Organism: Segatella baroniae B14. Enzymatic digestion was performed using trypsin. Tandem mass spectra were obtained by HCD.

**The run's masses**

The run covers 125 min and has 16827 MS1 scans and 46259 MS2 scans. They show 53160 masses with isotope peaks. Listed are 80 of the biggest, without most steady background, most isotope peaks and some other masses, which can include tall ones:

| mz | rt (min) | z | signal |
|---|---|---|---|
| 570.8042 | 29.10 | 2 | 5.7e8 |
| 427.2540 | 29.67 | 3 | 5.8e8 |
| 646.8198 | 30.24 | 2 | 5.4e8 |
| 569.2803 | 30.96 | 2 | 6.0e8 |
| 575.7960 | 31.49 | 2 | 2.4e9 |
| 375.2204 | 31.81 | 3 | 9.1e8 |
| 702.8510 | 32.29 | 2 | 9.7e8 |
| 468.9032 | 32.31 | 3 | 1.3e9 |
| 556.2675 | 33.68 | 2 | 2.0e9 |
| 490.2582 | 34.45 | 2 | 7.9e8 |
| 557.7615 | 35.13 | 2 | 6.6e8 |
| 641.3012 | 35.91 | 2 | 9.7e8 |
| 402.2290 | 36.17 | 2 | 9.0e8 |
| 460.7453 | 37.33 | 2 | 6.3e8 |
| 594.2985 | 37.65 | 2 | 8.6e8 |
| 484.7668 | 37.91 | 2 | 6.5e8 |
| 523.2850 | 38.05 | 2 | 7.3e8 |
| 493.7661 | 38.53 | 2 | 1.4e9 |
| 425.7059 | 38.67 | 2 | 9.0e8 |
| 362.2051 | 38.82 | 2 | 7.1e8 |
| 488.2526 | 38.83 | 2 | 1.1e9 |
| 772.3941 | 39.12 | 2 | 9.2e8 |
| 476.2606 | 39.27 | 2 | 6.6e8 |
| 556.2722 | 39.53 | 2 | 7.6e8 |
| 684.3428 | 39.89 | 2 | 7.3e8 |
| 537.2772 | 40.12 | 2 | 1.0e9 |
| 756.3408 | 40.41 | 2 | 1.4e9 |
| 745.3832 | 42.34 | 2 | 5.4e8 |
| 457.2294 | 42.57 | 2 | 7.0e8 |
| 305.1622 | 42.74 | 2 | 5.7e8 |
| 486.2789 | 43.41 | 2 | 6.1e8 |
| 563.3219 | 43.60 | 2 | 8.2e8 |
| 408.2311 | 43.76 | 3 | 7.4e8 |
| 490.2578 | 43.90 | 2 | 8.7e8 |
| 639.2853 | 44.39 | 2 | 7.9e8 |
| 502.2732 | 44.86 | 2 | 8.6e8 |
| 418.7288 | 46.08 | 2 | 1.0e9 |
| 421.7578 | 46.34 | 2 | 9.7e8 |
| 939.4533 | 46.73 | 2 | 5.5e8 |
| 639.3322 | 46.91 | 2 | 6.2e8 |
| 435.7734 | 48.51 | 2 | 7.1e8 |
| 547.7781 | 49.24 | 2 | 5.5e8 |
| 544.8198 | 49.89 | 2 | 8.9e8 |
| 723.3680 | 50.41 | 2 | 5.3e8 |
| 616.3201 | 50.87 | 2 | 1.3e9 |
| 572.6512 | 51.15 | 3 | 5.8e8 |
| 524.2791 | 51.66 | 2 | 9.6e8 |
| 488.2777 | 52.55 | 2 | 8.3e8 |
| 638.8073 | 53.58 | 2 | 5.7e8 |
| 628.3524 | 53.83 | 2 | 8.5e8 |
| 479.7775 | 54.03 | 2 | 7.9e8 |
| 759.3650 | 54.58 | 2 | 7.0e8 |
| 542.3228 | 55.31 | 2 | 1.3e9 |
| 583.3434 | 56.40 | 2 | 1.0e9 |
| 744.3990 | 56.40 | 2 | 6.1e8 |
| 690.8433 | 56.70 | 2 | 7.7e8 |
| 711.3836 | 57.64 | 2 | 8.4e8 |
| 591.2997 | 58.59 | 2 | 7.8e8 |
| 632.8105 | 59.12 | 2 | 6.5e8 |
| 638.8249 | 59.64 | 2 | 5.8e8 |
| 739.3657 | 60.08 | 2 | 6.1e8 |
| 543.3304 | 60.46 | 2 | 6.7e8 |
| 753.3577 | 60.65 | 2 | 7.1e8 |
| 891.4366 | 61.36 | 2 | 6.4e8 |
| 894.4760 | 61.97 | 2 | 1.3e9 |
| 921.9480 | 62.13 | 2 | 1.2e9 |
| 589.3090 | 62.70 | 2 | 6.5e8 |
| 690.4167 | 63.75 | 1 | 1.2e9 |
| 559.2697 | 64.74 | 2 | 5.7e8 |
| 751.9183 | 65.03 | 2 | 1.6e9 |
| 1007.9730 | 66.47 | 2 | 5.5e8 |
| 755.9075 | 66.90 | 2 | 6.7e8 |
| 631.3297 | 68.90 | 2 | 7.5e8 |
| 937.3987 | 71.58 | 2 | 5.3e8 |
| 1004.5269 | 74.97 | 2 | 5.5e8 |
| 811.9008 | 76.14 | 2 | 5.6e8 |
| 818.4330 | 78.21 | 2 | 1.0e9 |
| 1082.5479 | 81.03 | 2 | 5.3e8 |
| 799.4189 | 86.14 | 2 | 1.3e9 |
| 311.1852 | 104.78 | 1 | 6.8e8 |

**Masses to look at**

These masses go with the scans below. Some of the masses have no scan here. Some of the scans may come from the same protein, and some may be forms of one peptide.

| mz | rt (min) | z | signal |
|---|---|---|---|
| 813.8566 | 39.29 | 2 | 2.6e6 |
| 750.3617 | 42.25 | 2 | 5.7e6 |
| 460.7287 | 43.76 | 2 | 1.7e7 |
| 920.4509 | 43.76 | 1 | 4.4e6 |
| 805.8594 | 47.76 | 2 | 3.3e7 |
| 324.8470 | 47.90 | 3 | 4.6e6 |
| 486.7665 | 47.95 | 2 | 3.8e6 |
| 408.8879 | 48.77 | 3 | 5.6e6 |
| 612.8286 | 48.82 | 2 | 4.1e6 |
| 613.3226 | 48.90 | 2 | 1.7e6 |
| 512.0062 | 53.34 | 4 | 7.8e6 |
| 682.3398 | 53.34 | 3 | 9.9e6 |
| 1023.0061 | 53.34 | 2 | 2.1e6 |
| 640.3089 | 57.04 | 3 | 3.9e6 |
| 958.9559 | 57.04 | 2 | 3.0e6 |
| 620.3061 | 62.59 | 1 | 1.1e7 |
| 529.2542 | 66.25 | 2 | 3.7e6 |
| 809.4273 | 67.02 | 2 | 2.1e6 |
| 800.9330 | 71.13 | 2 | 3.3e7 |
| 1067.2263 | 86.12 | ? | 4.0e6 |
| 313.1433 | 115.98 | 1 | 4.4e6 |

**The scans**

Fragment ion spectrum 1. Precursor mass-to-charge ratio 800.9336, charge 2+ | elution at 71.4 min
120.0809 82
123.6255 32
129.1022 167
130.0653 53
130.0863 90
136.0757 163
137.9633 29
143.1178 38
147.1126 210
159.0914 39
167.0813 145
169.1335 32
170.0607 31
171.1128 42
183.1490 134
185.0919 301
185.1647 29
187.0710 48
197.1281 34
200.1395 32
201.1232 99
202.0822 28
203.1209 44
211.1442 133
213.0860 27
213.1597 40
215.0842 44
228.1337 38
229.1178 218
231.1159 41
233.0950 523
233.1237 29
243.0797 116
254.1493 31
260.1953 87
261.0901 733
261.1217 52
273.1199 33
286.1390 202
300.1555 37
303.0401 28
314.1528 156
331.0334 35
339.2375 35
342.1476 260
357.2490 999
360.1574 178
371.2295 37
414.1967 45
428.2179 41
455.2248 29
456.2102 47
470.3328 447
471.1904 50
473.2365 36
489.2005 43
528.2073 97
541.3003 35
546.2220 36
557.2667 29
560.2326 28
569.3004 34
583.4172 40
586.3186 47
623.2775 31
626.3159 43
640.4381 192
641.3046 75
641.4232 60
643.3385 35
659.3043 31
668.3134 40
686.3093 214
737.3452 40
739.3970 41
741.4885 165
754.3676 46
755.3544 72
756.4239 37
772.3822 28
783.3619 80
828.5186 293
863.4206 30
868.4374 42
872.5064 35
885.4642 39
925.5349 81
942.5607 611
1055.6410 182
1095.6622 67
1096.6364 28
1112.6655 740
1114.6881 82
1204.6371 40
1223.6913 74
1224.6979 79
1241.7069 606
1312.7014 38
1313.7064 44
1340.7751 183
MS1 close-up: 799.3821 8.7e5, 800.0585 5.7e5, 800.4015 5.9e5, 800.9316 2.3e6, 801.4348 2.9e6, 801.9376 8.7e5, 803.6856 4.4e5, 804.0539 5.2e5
Candidate peptides:
1) EMVEGLNSTGILPIK - almost certain, 99%
Annotated peaks: y3 = 357.2490; y11 = 1112.6655; b2 = 261.0901; y9 = 942.5607; y12 = 1241.7069; a2 = 233.0950; y4 = 470.3328; y8 = 828.5186; b3-H2O = 342.1476; internal VE = 229.1178; y1 = 147.1126; internal VEG = 286.1390; y6 = 640.4381; y13 = 1340.7751; y10 = 1055.6410; b3 = 360.1574; y1-H2O = 129.1022; y7 = 741.4885; internal LP-CO = 183.1490; internal LP = 211.1442; b2-H2O = 243.0797; internal VE-CO = 201.1232; b5-H2O = 528.2073; y1-NH3 = 130.0863; y2 = 260.1953; y9-NH3 = 925.5349; y12-H2O+i = 1224.6979; y12-H2O = 1223.6913; b4-H2O = 471.1904; internal EG = 187.0710; internal EGLN = 414.1967; internal MV-CO = 203.1209; b4 = 489.2005; internal GL = 171.1128; internal MV = 231.1159; y5 = 583.4172; internal GL-CO = 143.1178; internal LN = 228.1337; internal EGL = 300.1555; b5 = 546.2220; y3-H2O = 339.2375; internal LN-CO = 200.1395; b6 = 659.3043; internal NS = 202.0822

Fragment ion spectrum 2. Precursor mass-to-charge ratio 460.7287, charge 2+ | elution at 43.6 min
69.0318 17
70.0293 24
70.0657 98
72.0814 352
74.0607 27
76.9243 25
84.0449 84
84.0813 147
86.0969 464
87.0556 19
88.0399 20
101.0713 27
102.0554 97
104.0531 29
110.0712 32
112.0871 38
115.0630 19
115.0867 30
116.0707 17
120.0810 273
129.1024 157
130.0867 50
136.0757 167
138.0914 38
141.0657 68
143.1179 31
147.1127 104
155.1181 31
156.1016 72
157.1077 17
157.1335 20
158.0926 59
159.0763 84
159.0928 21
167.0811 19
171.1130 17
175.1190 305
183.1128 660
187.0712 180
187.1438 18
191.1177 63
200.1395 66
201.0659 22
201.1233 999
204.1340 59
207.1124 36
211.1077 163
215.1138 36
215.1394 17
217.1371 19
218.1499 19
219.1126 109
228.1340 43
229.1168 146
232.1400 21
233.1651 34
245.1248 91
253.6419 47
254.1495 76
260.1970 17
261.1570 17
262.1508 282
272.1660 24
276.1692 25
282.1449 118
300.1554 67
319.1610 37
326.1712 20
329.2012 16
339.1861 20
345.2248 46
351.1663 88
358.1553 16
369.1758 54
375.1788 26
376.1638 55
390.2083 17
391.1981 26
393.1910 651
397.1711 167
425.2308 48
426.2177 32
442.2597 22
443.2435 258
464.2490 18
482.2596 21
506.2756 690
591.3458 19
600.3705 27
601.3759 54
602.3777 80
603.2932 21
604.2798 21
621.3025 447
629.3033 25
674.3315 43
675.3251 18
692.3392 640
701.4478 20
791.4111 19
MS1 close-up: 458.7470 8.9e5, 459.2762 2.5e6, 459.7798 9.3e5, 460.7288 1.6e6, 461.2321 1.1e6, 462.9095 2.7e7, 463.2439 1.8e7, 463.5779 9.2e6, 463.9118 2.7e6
Candidate peptides:
1) EVADIMSR - almost certain, 99%
Annotated peaks: a2 = 201.1233; y4 = 506.2756; y3 = 393.1910; y6 = 692.3392; immonium L/I = 86.0969; y5 = 621.3025; immonium V = 72.0814; y1 = 175.1190; y2 = 262.1508; internal AD = 187.0712; b4-H2O = 397.1711; b2-H2O = 211.1077; b2 = 229.1168; b3-H2O = 282.1449; a1 = 102.0554; y2-NH3 = 245.1248; immonium E-H2O = 84.0449; internal AD-CO = 159.0763; b3 = 300.1554; y1-NH3 = 158.0926; y3-NH3 = 376.1638; y4^2 = 253.6419; y6-H2O = 674.3315; immonium R-NH3 = 112.0871; internal VA-CO = 143.1179; immonium M = 104.0531; y3-H2O = 375.1788; y5-H2O = 603.2932; y5-NH3 = 604.2798; immonium D = 88.0399; y7 = 791.4111; y1-H2O = 157.1077; internal VA = 171.1130

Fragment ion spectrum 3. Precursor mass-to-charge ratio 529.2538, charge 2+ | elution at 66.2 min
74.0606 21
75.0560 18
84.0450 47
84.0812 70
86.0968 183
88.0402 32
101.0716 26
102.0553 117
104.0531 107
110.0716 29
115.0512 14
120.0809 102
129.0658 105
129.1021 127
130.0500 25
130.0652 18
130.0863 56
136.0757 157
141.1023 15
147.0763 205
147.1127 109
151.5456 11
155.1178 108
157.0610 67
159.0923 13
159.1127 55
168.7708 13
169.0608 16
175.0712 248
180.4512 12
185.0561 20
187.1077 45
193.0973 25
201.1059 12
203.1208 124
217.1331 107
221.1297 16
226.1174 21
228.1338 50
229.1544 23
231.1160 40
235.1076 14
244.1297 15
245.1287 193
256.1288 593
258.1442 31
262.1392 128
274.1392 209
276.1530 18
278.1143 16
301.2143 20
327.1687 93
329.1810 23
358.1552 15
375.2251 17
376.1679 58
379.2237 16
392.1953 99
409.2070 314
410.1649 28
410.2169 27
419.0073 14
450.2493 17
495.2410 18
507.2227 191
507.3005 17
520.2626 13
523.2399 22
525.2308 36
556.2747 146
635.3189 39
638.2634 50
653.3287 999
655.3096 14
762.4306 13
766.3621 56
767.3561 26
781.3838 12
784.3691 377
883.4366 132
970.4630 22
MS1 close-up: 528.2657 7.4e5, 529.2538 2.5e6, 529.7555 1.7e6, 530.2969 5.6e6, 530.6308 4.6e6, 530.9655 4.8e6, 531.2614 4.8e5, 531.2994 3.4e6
Candidate peptides:
1) SSVMPFFDK - almost certain, 99%
Annotated peaks: y5 = 653.3287; b3-H2O = 256.1288; y6 = 784.3691; y3 = 409.2070; b2 = 175.0712; b3 = 274.1392; a2 = 147.0763; internal PF = 245.1287; internal PFFD = 507.2227; y4 = 556.2747; y7 = 883.4366; y2 = 262.1392; y1-H2O = 129.1021; internal VM-CO = 203.1208; y1 = 147.1127; immonium M = 104.0531; internal PF-CO = 217.1331; immonium F = 120.0809; internal PFF = 392.1953; y5^2 = 327.1687; immonium K-NH3 = 84.0812; b2-H2O = 157.0610; internal MPF = 376.1679; y6-H2O = 766.3621; y1-NH3 = 130.0863; internal SV-CO = 159.1127; internal SV = 187.1077; internal VM = 231.1160; y5-H2O = 635.3189; immonium D = 88.0402; internal MPFF = 523.2399; y8 = 970.4630; y2-H2O = 244.1297

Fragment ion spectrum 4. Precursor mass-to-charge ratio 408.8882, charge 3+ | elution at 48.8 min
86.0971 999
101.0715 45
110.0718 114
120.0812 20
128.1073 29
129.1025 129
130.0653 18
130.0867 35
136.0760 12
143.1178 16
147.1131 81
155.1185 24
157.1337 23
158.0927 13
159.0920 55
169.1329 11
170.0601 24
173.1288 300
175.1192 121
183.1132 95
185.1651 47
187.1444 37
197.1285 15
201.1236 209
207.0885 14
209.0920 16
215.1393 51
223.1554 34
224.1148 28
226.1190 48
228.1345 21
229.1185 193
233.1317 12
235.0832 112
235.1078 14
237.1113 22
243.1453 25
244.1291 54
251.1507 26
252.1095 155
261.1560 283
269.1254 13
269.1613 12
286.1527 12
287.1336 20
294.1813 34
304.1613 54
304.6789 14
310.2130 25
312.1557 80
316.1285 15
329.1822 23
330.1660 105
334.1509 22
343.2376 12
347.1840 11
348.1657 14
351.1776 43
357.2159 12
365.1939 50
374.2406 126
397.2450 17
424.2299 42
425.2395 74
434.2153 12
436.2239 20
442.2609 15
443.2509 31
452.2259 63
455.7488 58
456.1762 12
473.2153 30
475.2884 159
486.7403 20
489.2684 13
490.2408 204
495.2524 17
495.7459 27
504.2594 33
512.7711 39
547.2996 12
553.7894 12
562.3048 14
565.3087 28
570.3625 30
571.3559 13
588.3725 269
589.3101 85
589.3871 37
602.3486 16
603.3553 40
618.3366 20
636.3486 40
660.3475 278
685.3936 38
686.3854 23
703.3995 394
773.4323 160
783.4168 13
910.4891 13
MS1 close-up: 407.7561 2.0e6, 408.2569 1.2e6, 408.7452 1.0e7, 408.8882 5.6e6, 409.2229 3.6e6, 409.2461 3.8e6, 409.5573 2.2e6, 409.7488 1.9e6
Candidate peptides:
1) TVNHIAVWER - almost certain, 99%
Annotated peaks: immonium L/I = 86.0971; a2 = 173.1288; y5 = 660.3475; b2 = 201.1236; y3 = 490.2408; y6 = 773.4323; internal NH = 252.1095; y1 = 175.1192; immonium H = 110.0718; b2-H2O = 183.1132; y4 = 589.3101; b4 = 452.2259; y7^2 = 455.7488; immonium W = 159.0920; y2 = 304.1613; internal NHI = 365.1939; internal VNH = 351.1776; a4 = 424.2299; b6 = 636.3486; y8^2 = 512.7711; internal HI-CO = 223.1554; y8-NH3^2 = 504.2594; y3-NH3 = 473.2153; internal NH-CO = 224.1148; b5 = 565.3087; internal HI = 251.1507; y3-NH3^2 = 237.1113; b6-H2O = 618.3366; y2-NH3 = 287.1336; internal WE = 316.1285; y9^2 = 562.3048; y7 = 910.4891; y1-NH3 = 158.0927; b4-H2O = 434.2153; y2-H2O = 286.1527; y9-NH3^2 = 553.7894; b5-H2O = 547.2996
Likely also present: IDLTINK (2+, m/z 408.74): y1 = 147.1131; b2 = 229.1185; y2 = 261.1560; y3 = 374.2406; b4 = 443.2509; y4 = 475.2884; y5 = 588.3725; y6 = 703.3995

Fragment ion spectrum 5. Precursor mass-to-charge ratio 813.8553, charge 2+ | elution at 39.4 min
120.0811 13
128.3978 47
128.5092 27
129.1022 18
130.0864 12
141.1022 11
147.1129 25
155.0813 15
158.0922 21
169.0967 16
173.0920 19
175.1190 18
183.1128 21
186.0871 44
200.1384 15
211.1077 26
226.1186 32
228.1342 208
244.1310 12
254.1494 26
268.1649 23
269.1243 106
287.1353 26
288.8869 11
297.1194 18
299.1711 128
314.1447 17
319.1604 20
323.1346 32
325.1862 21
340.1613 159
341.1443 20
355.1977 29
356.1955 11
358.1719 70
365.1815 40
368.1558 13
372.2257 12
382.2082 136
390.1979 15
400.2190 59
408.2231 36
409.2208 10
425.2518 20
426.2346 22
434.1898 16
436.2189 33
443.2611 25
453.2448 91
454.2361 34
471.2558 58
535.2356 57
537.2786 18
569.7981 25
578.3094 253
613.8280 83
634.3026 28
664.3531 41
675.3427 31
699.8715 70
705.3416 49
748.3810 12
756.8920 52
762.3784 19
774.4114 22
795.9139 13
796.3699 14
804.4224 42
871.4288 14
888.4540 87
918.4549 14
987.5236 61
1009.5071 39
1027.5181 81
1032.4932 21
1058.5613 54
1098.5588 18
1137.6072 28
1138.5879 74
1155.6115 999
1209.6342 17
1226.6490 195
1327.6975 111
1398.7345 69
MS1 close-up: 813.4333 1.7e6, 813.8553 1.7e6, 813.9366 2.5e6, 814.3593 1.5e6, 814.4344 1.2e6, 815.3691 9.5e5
Candidate peptides:
1) FGDQM(ox)NNVAVTDGDK - highly likely, 90%
Annotated peaks: y5 = 535.2356; y7 = 705.3416; y8 = 804.4224; y6 = 634.3026; y1 = 147.1129; y10 = 1032.4932; y3 = 319.1604; y1-H2O = 129.1022; y4 = 434.1898; y9 = 918.4549; immonium F = 120.0811; y2-H2O = 244.1310; y1-NH3 = 130.0864

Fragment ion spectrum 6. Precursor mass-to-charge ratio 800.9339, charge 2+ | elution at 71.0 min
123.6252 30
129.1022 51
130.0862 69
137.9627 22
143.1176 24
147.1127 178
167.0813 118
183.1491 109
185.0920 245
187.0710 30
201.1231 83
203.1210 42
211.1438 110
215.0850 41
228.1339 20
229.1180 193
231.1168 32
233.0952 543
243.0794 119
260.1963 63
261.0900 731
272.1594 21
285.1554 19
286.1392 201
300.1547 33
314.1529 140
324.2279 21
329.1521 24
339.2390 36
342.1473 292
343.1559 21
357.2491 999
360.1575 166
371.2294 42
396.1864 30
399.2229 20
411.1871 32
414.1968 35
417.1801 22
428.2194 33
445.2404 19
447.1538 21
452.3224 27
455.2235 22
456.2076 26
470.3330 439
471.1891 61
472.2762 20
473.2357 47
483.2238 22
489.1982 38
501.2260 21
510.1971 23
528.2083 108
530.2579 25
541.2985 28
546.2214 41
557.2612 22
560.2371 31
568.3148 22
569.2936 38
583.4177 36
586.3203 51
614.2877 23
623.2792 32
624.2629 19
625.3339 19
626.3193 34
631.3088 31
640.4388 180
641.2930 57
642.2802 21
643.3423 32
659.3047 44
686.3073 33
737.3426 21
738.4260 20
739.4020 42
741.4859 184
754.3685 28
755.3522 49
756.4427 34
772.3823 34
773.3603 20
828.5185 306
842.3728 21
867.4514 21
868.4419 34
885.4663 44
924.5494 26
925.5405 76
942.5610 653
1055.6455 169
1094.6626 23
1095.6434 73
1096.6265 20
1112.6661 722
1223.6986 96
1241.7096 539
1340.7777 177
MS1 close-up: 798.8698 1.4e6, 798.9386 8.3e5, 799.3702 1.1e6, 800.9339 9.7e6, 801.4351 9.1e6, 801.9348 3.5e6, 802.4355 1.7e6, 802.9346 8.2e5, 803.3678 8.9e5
Same precursor as scan 1 and at about the same time. Shared peaks include that scan's y6, y7, y8, y9, y10, y11, y12 and y13.
Candidate peptides:
1) EMVEGLNSTGILPIK - almost certain, 99%
Annotated peaks: y3 = 357.2491; b2 = 261.0900; y11 = 1112.6661; y9 = 942.5610; a2 = 233.0952; y12 = 1241.7096; y4 = 470.3330; y8 = 828.5185; b3-H2O = 342.1473; internal VEG = 286.1392; internal VE = 229.1180; y7 = 741.4859; y6 = 640.4388; y1 = 147.1127; y13 = 1340.7777; y10 = 1055.6455; b3 = 360.1575; b2-H2O = 243.0794; internal LP = 211.1438; internal LP-CO = 183.1491; b5-H2O = 528.2083; y12-H2O = 1223.6986; internal VE-CO = 201.1231; y9-NH3 = 925.5405; y11-NH3 = 1095.6434; y1-NH3 = 130.0862; y2 = 260.1963; b4-H2O = 471.1891; b6-H2O = 641.2930; y1-H2O = 129.1022; b6 = 659.3047; internal MV-CO = 203.1210; b5 = 546.2214; b4 = 489.1982; y3-H2O = 339.2390; y5 = 583.4177; internal EGLN = 414.1968; internal EGL = 300.1547; internal MV = 231.1168; a6 = 631.3088; internal EG = 187.0710; y4-H2O = 452.3224; y9-H2O = 924.5494; y11-H2O = 1094.6626; internal MVEG = 417.1801; b8-H2O = 842.3728; internal TGI = 272.1594; internal ILP = 324.2279; internal VEGL = 399.2229; internal LN = 228.1339; internal GLN = 285.1554

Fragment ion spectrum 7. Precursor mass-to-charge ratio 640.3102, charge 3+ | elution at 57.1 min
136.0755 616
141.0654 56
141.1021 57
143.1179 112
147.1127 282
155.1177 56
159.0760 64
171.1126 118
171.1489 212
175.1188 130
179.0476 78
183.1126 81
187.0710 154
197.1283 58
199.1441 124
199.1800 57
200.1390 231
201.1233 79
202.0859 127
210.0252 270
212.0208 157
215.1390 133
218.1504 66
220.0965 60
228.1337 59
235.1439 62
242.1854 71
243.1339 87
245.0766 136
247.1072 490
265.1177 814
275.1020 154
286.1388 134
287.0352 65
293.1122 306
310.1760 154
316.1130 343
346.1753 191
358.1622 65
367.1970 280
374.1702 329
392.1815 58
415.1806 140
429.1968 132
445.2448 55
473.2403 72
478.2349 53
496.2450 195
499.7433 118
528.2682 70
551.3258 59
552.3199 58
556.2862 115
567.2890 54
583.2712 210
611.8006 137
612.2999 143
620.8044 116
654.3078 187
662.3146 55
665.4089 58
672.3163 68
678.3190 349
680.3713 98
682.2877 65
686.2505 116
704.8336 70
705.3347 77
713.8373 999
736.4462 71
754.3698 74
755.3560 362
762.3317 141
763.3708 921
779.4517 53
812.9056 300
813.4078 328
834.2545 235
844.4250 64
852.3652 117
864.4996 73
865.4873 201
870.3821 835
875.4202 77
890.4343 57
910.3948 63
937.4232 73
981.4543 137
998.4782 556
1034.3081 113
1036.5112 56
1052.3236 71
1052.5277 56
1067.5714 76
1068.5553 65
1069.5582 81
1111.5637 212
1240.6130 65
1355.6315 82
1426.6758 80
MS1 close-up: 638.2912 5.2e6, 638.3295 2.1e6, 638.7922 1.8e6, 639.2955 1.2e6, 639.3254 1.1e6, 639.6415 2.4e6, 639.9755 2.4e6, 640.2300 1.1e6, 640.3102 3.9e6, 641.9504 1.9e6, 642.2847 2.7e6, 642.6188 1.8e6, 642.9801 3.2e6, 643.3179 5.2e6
Candidate peptides:
1) EYVVADELKDTASEGYK via the M+2 peak - almost certain, 99%
Annotated peaks: y13^2 = 713.8373; y14^2 = 763.3708; y8 = 870.3821; a2 = 265.1177; immonium Y = 136.0755; y9 = 998.4782; y7 = 755.3560; y12^2 = 678.3190; internal ADE = 316.1130; b3-H2O = 374.1702; y15^2+i = 813.4078; b2 = 293.1122; y15^2 = 812.9056; y1 = 147.1127; y3 = 367.1970; internal VV-CO = 171.1489; y10 = 1111.5637; y5 = 583.2712; y4 = 496.2450; y6 = 654.3078; y2 = 310.1760; b2-H2O = 275.1020; internal AD = 187.0710; y11-H2O^2+i = 612.2999; internal VADE = 415.1806; y9-NH3 = 981.4543; y11-H2O^2 = 611.8006; internal DE = 245.0766; internal VAD = 286.1388; internal EL-CO = 215.1390; internal ADEL = 429.1968; internal VV = 199.1441; internal VA = 171.1126; y9^2 = 499.7433; y8-H2O = 852.3652; y11^2 = 620.8044; y10^2 = 556.2862; internal VA-CO = 143.1179; internal EL = 243.1339; y12 = 1355.6315; y13 = 1426.6758; y13-H2O^2+i = 705.3347; y14-H2O^2 = 754.3698; b4-H2O = 473.2403; internal LK = 242.1854; y13-H2O^2 = 704.8336; y11 = 1240.6130; internal DEL = 358.1622; internal AS = 159.0760; b3 = 392.1815; internal AS-H2O = 141.0654

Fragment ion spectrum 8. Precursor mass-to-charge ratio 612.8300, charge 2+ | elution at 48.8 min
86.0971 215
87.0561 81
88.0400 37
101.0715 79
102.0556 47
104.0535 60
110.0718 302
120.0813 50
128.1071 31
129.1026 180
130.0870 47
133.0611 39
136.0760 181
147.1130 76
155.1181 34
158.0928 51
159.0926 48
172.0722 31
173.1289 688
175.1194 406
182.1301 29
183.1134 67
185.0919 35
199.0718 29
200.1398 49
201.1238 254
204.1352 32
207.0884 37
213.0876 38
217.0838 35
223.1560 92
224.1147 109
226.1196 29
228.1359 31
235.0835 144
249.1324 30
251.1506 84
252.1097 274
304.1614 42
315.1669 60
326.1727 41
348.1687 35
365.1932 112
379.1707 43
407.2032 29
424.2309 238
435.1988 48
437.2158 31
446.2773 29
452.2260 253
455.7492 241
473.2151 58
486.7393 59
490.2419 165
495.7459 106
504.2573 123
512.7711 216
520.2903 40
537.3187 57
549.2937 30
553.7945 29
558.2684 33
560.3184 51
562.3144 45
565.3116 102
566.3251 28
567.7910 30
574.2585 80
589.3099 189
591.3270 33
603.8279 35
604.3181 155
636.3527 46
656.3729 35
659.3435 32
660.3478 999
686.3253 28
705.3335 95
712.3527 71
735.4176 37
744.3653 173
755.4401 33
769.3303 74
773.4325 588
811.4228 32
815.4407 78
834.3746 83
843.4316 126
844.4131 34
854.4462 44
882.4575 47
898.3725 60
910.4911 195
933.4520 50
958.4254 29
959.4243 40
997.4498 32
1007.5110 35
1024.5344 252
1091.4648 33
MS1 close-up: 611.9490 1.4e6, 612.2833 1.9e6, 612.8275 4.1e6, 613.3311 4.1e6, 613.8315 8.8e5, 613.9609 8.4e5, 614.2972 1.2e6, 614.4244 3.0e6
Same neutral mass as scan 4, at another charge and at about the same time. Shared peaks include that scan's y2, y3, y4, y5, y6, y7, y7^2 and y8^2.
Candidate peptides:
1) TVNHIAVWER - almost certain, 99%
Annotated peaks: y5 = 660.3478; a2 = 173.1289; y6 = 773.4325; y1 = 175.1194; immonium H = 110.0718; internal NH = 252.1097; b2 = 201.1238; b4 = 452.2260; y8 = 1024.5344; y7^2 = 455.7492; a4 = 424.2309; y8^2 = 512.7711; immonium L/I = 86.0971; y7 = 910.4911; y4 = 589.3099; y3 = 490.2419; precursor-NH3^2 = 604.3181; y8-NH3^2 = 504.2573; internal NHI = 365.1932; internal NH-CO = 224.1147; b5 = 565.3116; internal HI-CO = 223.1560; internal HI = 251.1506; immonium N = 87.0561; b2-H2O = 183.1134; b3 = 315.1669; y3-NH3 = 473.2151; a5 = 537.3187; y1-NH3 = 158.0928; immonium W = 159.0926; b4-NH3 = 435.1988; immonium E = 102.0556; b6 = 636.3527; y2 = 304.1614; b7 = 735.4176; y8-NH3 = 1007.5110; precursor-H2O^2 = 603.8279; y9-NH3^2 = 553.7945

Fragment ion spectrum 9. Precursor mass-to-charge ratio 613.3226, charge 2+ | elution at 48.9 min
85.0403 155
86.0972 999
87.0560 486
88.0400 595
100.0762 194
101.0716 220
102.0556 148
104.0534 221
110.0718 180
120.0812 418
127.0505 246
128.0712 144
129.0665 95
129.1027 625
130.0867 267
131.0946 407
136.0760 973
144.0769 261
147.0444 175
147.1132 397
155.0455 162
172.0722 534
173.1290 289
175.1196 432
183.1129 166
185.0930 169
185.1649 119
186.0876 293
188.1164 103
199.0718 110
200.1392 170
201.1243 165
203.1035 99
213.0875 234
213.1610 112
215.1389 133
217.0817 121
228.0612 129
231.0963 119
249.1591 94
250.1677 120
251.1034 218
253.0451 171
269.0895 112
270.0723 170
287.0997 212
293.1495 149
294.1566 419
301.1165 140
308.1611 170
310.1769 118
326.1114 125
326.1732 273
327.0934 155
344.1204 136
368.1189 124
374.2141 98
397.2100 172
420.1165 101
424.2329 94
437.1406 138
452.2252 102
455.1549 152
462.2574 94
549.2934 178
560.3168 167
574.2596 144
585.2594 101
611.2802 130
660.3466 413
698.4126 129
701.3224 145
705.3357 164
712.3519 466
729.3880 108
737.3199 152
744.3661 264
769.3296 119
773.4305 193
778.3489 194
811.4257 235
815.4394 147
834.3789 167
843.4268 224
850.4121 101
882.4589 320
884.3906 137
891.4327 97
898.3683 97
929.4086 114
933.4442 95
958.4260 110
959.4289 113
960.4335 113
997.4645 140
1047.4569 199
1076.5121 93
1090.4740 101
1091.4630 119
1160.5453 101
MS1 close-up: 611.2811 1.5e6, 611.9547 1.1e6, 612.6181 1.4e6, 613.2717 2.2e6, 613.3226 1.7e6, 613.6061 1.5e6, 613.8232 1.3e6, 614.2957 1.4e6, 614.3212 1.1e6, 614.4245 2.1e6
Candidate peptides:
1) TVNHIAVWER via the M+1 peak - less likely, 30%
Annotated peaks: immonium L/I = 86.0972; immonium N = 87.0560; y1 = 175.1196; y5 = 660.3466; a2 = 173.1290; y6 = 773.4305; immonium H = 110.0718; b2-H2O = 183.1129; b2 = 201.1243; immonium E = 102.0556; b4 = 452.2252; a4 = 424.2329

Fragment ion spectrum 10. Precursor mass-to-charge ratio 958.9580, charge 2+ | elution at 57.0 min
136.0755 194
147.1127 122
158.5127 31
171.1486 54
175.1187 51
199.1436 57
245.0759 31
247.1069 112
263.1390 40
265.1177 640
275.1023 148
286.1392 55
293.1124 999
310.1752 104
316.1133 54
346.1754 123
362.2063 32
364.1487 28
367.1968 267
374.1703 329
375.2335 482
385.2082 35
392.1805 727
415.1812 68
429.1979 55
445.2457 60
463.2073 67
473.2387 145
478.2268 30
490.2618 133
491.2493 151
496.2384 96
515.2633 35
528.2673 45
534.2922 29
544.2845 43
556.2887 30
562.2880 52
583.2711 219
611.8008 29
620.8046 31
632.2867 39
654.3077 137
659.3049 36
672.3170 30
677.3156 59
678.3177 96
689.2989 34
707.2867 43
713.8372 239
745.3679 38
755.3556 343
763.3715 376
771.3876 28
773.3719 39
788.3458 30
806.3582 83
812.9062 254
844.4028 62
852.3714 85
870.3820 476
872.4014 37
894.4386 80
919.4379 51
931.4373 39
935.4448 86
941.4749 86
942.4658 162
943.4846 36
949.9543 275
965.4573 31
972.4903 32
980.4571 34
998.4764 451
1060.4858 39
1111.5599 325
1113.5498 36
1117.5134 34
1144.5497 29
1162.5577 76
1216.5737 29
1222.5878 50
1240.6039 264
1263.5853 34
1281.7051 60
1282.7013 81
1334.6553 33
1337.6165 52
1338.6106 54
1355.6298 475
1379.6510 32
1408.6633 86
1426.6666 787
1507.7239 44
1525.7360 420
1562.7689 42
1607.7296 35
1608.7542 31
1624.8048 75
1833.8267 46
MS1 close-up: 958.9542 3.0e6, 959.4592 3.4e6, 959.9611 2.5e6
Candidate peptides:
1) EYVVADELKDTASEGYK - almost certain, 99%
Annotated peaks: b2 = 293.1124; y13 = 1426.6666; b3 = 392.1805; a2 = 265.1177; y8 = 870.3820; y12 = 1355.6298; y9 = 998.4764; y14 = 1525.7360; y14^2 = 763.3715; y7 = 755.3556; b3-H2O = 374.1703; y10 = 1111.5599; precursor-H2O^2 = 949.9543; y3 = 367.1968; y11 = 1240.6039; y15^2 = 812.9062; y13^2 = 713.8372; y5 = 583.2711; immonium Y = 136.0755; b4 = 491.2493; b2-H2O = 275.1023; b4-H2O = 473.2387; y6 = 654.3077; y1 = 147.1127; y2 = 310.1752; y4 = 496.2384; y12^2 = 678.3177; y13-H2O = 1408.6633; y8-H2O = 852.3714; b7 = 806.3582; y16^2 = 894.4386; b10 = 1162.5577; y15 = 1624.8048; internal VADE = 415.1812; b6 = 677.3156; internal VV = 199.1436; internal VAD = 286.1392; internal ADEL = 429.1979; internal VV-CO = 171.1486; internal ADE = 316.1133; y12-NH3 = 1338.6106; b5 = 562.2880; y12-H2O = 1337.6165; b8 = 919.4379; y11-H2O = 1222.5878; y14-H2O = 1507.7239; internal YV = 263.1390; b6-H2O = 659.3049; b15 = 1607.7296; b9-H2O^2 = 515.2633; internal VVAD = 385.2082; y9-H2O = 980.4571; b12 = 1334.6553; internal YVV = 362.2063; y11^2 = 620.8046; internal DE = 245.0759; y4-H2O = 478.2268; y10^2 = 556.2887; b7-H2O = 788.3458; a5 = 534.2922; b10-H2O = 1144.5497; y11-H2O^2 = 611.8008

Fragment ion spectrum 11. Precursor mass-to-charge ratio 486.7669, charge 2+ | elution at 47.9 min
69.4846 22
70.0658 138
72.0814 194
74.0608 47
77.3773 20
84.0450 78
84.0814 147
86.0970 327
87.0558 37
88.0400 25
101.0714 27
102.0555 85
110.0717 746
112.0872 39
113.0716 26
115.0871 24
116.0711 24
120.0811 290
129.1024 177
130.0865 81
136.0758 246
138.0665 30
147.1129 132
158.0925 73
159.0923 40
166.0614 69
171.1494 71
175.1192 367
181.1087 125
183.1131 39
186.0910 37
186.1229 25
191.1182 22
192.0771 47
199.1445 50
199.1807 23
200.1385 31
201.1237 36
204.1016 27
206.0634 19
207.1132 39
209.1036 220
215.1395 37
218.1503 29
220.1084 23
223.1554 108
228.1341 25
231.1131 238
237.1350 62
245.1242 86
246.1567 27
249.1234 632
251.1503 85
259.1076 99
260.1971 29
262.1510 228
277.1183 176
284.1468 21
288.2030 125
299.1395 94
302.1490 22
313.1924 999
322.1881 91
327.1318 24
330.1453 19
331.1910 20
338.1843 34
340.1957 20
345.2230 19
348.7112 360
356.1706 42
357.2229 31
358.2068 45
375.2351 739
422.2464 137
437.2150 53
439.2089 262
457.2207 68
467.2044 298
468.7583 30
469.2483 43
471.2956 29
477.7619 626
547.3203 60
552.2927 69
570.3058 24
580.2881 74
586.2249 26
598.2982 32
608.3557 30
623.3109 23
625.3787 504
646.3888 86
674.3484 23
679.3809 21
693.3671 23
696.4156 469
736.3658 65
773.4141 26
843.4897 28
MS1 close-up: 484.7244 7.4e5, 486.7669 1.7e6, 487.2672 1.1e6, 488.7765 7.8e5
Candidate peptides:
1) EFAHILSR - almost certain, 99%
Annotated peaks: y5^2 = 313.1924; immonium H = 110.0717; y3 = 375.2351; a2 = 249.1234; precursor-H2O^2 = 477.7619; y5 = 625.3787; y6 = 696.4156; y1 = 175.1192; y6^2 = 348.7112; immonium L/I = 86.0970; b4-H2O = 467.2044; immonium F = 120.0811; y2 = 262.1510; internal AH = 209.1036; b2 = 277.1183; y7^2 = 422.2464; internal AH-CO = 181.1087; internal HI-CO = 223.1554; b2-H2O = 259.1076; internal AHI = 322.1881; y2-NH3 = 245.1242; a1 = 102.0555; internal HI = 251.1503; immonium E-H2O = 84.0450; b5-H2O = 580.2881; y1-NH3 = 158.0925; y3-NH3 = 358.2068; internal FAH = 356.1706; immonium R-NH3 = 112.0872; internal LS-H2O = 183.1131; internal LS = 201.1237; b5 = 598.2982; y3-H2O = 357.2229; y5-NH3 = 608.3557; y4-NH3 = 471.2956; y7 = 843.4897; a5 = 570.3058; b6-H2O = 693.3671; y6-NH3^2 = 340.1957; b3-H2O = 330.1453

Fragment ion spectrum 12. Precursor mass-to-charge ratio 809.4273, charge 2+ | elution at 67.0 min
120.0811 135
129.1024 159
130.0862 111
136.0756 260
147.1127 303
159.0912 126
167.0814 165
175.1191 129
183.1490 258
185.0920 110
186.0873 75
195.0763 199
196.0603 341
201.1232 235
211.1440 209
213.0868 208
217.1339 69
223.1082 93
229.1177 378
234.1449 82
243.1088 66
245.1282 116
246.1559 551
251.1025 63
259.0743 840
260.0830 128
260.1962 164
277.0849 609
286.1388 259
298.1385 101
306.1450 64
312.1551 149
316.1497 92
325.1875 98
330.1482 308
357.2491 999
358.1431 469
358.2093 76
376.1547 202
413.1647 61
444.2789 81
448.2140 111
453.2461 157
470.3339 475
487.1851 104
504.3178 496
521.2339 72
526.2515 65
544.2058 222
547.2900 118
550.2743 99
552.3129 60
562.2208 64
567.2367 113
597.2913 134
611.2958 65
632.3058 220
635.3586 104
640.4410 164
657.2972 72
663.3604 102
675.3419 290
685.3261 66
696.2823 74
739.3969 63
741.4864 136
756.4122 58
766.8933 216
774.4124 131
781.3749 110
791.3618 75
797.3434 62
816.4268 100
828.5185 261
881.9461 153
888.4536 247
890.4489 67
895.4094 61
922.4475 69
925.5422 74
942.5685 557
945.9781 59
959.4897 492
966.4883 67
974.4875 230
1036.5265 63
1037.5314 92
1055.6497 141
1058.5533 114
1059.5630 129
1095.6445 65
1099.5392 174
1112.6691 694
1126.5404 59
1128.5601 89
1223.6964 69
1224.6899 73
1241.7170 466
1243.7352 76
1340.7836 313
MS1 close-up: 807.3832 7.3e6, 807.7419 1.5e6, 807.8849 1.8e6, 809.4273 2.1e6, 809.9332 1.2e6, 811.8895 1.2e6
Candidate peptides:
1) EM(ox)VEGLNSTGILPIK via the M+1 peak - almost certain, 99%
Annotated peaks: y3 = 357.2491; b2-H2O = 259.0743; y11 = 1112.6691; b2 = 277.0849; y9 = 942.5685; y4 = 470.3339; b3-H2O = 358.1431; y12 = 1241.7170; internal VE = 229.1177; y13 = 1340.7836; y1 = 147.1127; y8 = 828.5185; internal VEG = 286.1388; internal LP-CO = 183.1490; internal VE-CO = 201.1232; b5-H2O = 544.2058; internal LP = 211.1440; b2-CH4SO = 213.0868; b3 = 376.1547; y2 = 260.1962; y6 = 640.4410; y1-H2O = 129.1024; b3-CH4SO = 312.1551; y10 = 1055.6497; y7 = 741.4864; y1-NH3 = 130.0862; b4-H2O = 487.1851; y9-NH3 = 925.5422; y12-NH3 = 1224.6899; b6-H2O = 657.2972; y12-H2O = 1223.6964; y11-NH3 = 1095.6445; b5 = 562.2208

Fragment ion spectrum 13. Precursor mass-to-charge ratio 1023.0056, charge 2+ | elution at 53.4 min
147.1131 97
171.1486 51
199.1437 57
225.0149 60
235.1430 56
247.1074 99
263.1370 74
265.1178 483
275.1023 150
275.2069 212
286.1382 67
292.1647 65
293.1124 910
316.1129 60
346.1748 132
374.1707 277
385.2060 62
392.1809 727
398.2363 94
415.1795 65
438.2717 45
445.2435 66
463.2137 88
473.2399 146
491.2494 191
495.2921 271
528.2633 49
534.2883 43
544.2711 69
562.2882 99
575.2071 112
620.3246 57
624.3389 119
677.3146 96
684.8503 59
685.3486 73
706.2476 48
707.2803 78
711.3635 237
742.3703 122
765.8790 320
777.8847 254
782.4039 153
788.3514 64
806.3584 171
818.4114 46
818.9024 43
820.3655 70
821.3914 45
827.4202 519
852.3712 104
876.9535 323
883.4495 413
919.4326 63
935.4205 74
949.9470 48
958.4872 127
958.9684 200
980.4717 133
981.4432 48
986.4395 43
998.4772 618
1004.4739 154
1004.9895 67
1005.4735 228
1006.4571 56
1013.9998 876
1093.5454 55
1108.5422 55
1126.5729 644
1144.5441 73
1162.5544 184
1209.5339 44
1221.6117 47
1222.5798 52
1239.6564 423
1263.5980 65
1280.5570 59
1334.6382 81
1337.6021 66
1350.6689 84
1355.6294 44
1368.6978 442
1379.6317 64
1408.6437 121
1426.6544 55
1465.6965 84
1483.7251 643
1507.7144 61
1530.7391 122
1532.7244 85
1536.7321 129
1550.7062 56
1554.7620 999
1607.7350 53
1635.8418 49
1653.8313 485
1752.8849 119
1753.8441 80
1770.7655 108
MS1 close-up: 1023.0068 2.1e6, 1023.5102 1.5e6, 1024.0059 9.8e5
Relative to scan 10, this peptide measures about 128.10 Da heavier. The peaks in common include that scan's b5, b6, b7, b8, b10, b12, b15 and y1. Shifted by that mass: that scan's y2 to 438.2717 (y3 here), y3 to 495.2921 (y4 here), y4 to 624.3389 (y5 here), y5 to 711.3635 (y6 here), y6 to 782.4039 (y7 here).
Candidate peptides:
1) EYVVADELKDTASEGYKK - almost certain, 99%
Annotated peaks: y14 = 1554.7620; b2 = 293.1124; precursor-H2O^2 = 1013.9998; b3 = 392.1809; y10 = 1126.5729; y13 = 1483.7251; y9 = 998.4772; y15^2 = 827.4202; y15 = 1653.8313; a2 = 265.1178; y12 = 1368.6978; y11 = 1239.6564; y8 = 883.4495; y16^2 = 876.9535; b3-H2O = 374.1707; y4 = 495.2921; y14^2 = 777.8847; y6 = 711.3635; y2 = 275.2069; b4 = 491.2494; b10 = 1162.5544; b7 = 806.3584; y7 = 782.4039; b2-H2O = 275.1023; b4-H2O = 473.2399; y9-H2O = 980.4717; y14-H2O = 1536.7321; y17^2 = 958.4872; y13^2 = 742.3703; y5 = 624.3389; y16 = 1752.8849; b5 = 562.2882; y1 = 147.1131; b6 = 677.3146; b14-H2O = 1532.7244; y12-H2O = 1350.6689; y13-H2O = 1465.6965; b12 = 1334.6382; internal YV = 263.1370; b10-H2O = 1144.5441; y12^2+i = 685.3486; b5-H2O = 544.2711; internal VAD = 286.1382; internal VADE = 415.1795; internal YK = 292.1647; b11 = 1263.5980; b7-H2O = 788.3514; b8 = 919.4326; internal VVAD = 385.2060; internal ADE = 316.1129; y12^2 = 684.8503; y11^2 = 620.3246; internal VV = 199.1437; b14 = 1550.7062; internal YV-CO = 235.1430; y10-H2O = 1108.5422; b15 = 1607.7350; internal VV-CO = 171.1486; y15-H2O = 1635.8418; y9-NH3 = 981.4432; b17^2 = 949.9470; y15-H2O^2 = 818.4114; y3 = 438.2717; a5 = 534.2883; y15-NH3^2 = 818.9024

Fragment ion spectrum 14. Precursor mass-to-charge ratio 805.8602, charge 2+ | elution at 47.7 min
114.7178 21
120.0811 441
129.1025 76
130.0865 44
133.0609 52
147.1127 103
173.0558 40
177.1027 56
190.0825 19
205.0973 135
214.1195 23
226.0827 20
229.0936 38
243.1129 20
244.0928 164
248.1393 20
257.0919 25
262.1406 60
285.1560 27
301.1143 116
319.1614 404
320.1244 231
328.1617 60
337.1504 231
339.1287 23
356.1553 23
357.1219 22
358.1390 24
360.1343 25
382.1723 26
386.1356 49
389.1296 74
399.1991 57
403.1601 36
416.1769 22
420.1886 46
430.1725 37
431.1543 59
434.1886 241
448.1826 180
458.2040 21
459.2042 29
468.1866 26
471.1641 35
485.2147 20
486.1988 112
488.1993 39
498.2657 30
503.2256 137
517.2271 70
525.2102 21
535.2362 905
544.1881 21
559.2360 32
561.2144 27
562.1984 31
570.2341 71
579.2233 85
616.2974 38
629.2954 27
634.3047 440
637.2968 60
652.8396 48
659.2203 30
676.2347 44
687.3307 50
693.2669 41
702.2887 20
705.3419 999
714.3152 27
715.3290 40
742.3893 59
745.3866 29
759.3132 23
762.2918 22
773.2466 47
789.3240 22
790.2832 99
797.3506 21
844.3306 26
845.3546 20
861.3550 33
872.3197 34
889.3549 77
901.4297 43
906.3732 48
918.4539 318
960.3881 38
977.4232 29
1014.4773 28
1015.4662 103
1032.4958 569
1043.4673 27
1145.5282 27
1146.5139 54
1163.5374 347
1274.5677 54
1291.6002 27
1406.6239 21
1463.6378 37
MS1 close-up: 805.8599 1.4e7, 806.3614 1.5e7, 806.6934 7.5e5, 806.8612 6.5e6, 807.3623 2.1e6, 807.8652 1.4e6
Against scan 5, this peptide measures about 15.99 Da lighter. Shared peaks include that scan's y1, y3, y4, y5, y6, y7, y9 and y10.
Candidate peptides:
1) FGDQMNNVAVTDGDK - almost certain, 99%
Annotated peaks: y7 = 705.3419; y5 = 535.2362; y10 = 1032.4958; immonium F = 120.0811; y6 = 634.3047; y3 = 319.1614; y11 = 1163.5374; y9 = 918.4539; y4 = 434.1886; b3 = 320.1244; b4 = 448.1826; internal DQ = 244.0928; b2 = 205.0973; internal GDQ = 301.1143; y10-NH3 = 1015.4662; y1 = 147.1127; b7-NH3 = 790.2832; b5 = 579.2233; b8-NH3 = 889.3549; y1-H2O = 129.1025; internal TDGD = 389.1296; y5-H2O = 517.2271; internal NNV = 328.1617; y2 = 262.1406; y12-H2O^2 = 637.2968; b4-NH3 = 431.1543; internal NNVA = 399.1991; a2 = 177.1027; y11-NH3 = 1146.5139; y7-H2O = 687.3307; b8 = 906.3732; a4 = 420.1886; b6-NH3 = 676.2347; y1-NH3 = 130.0865; y9-NH3 = 901.4297; b6 = 693.2669; internal GD = 173.0558; internal NN = 229.0936; b9-NH3 = 960.3881; y6-H2O = 616.2974; y14 = 1463.6378; b4-H2O = 430.1725; b5-NH3 = 562.1984; b9 = 977.4232; internal MNNV = 459.2042; y10-H2O = 1014.4773; b5-H2O = 561.2144; y11-H2O = 1145.5282; internal NVA = 285.1560; y12 = 1291.6002; internal MNN = 360.1343; internal NV = 214.1195; y4-H2O = 416.1769; precursor-NH3^2 = 797.3506; y13 = 1406.6239

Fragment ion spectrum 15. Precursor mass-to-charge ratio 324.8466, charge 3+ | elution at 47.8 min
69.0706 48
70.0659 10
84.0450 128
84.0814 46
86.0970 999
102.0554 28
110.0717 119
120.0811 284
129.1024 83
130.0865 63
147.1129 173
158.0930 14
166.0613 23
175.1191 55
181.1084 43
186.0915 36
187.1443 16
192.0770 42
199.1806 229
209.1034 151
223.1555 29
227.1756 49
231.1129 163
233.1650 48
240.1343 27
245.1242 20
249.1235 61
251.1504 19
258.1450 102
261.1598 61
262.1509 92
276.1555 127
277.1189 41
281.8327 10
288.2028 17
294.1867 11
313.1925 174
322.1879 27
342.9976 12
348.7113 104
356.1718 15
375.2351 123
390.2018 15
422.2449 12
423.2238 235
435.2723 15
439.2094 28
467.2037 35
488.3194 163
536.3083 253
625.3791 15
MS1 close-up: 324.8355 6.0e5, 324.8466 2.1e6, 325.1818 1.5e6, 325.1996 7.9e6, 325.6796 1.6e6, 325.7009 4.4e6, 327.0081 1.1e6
Same neutral mass as scan 11, in a different charge state and at about the same time. Shared peaks include scan 11's b2, y1, y2, y3, y5, y5^2, y6^2 and y7^2.
Candidate peptides:
1) EFAHILSR - almost certain, 99%
Annotated peaks: immonium L/I = 86.0970; immonium F = 120.0811; internal IL-CO = 199.1806; y5^2 = 313.1925; y4 = 488.3194; internal AH = 209.1034; immonium E-H2O = 84.0450; y3 = 375.2351; immonium H = 110.0717; y6^2 = 348.7113; y2 = 262.1509; a2 = 249.1235; y1 = 175.1191; internal IL = 227.1756; internal AH-CO = 181.1084; b2 = 277.1189; b4-H2O = 467.2037; internal HI-CO = 223.1555; a1 = 102.0554; internal AHI = 322.1879; y2-NH3 = 245.1242; internal HI = 251.1504; internal FAH = 356.1718; y5 = 625.3791; internal AHIL = 435.2723; y1-NH3 = 158.0930; y7^2 = 422.2449; y7^3 = 281.8327

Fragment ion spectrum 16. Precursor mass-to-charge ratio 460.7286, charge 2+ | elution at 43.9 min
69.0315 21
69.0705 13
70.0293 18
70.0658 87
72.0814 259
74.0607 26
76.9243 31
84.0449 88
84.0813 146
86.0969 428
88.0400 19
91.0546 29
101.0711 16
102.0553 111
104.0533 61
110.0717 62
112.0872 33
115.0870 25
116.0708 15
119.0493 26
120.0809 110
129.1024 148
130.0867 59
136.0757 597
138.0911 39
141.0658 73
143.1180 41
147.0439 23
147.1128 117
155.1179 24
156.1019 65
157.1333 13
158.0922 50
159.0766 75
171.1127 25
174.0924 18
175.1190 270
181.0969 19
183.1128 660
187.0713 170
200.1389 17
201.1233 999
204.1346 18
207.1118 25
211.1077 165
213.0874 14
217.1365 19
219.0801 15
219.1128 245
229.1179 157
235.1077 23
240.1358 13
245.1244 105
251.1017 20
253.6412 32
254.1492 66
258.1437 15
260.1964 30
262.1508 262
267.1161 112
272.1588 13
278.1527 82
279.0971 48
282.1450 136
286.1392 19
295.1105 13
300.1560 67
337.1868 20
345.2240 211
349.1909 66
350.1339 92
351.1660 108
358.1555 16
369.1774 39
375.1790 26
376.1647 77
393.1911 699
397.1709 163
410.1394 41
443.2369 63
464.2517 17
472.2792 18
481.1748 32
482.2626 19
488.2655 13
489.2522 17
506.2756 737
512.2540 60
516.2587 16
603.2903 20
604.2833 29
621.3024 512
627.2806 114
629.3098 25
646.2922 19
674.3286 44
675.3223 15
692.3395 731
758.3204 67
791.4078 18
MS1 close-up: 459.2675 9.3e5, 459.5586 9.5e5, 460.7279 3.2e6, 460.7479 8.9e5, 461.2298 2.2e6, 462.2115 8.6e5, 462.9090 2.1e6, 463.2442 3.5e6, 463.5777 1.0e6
The same precursor as scan 2 and at about the same time. Recurring here: that scan's y1, y2, y3, y4, y4^2, y5, y6 and y7.
Candidate peptides:
1) EVADIMSR - almost certain, 99%
Annotated peaks: a2 = 201.1233; y4 = 506.2756; y6 = 692.3395; y3 = 393.1911; y5 = 621.3024; immonium L/I = 86.0969; y1 = 175.1190; y2 = 262.1508; immonium V = 72.0814; internal AD = 187.0713; b2-H2O = 211.1077; b4-H2O = 397.1709; b2 = 229.1179; b3-H2O = 282.1450; a1 = 102.0553; y2-NH3 = 245.1244; immonium E-H2O = 84.0449; y3-NH3 = 376.1647; internal AD-CO = 159.0766; b3 = 300.1560; immonium M = 104.0533; y1-NH3 = 158.0922; y6-H2O = 674.3286; internal VA-CO = 143.1180; immonium R-NH3 = 112.0872; y4^2 = 253.6412; y3-H2O = 375.1790; internal VA = 171.1127; y5-H2O = 603.2903; immonium D = 88.0400; internal VAD = 286.1392; y7 = 791.4078; y4-NH3 = 489.2522; internal MS = 219.0801; y4-H2O = 488.2655; a3 = 272.1588
Likely also present: YMDYAMK (2+, m/z 461.20): y1 = 147.1128; y2 = 278.1527; b2 = 295.1105; y3 = 349.1909; b3 = 410.1394; y4 = 512.2540; y5 = 627.2806; y6 = 758.3204

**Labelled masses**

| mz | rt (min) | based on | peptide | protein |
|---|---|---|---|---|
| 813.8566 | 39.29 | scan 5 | FGDQM(ox)NNVAVTDGDK | araA |
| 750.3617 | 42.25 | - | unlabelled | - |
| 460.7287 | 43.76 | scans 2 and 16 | EVADIMSR | araA |
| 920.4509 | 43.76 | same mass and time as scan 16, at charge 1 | EVADIMSR | araA |
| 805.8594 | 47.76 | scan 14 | FGDQMNNVAVTDGDK | araA |
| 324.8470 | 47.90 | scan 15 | EFAHILSR | araA |
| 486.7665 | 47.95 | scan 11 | EFAHILSR | araA |
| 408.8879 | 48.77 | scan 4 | TVNHIAVWER | araA |
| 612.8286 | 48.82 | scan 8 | TVNHIAVWER | araA |
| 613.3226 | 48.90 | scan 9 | TVNHIAVWER via the M+1 peak (only a guess) | araA, if the peptide is right |
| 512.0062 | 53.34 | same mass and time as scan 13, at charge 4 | EYVVADELKDTASEGYKK | araA |
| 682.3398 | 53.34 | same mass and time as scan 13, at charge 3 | EYVVADELKDTASEGYKK | araA |
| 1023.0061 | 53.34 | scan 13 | EYVVADELKDTASEGYKK | araA |
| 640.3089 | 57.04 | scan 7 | EYVVADELKDTASEGYK via the M+2 peak | araA |
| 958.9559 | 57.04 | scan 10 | EYVVADELKDTASEGYK | araA |
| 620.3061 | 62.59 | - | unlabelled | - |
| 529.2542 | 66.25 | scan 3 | SSVMPFFDK | araA |
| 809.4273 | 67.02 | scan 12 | EM(ox)VEGLNSTGILPIK via the M+1 peak | araA |
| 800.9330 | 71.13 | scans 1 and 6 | EMVEGLNSTGILPIK | araA |
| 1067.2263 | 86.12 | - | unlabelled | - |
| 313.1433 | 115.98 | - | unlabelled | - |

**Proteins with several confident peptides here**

- Scans 1, 2, 3, 4, 5, 6, 7, 8, 10, 11, 12, 13, 14, 15 and 16: 8 peptides of L-arabinose isomerase (araA, D8DYQ4, Segatella baroniae). These scans cover residues 34-48, 60-67, 133-140, 157-166, 182-196, 213-221 and 238-255 of its 514 residues. Scan 9 may belong here too.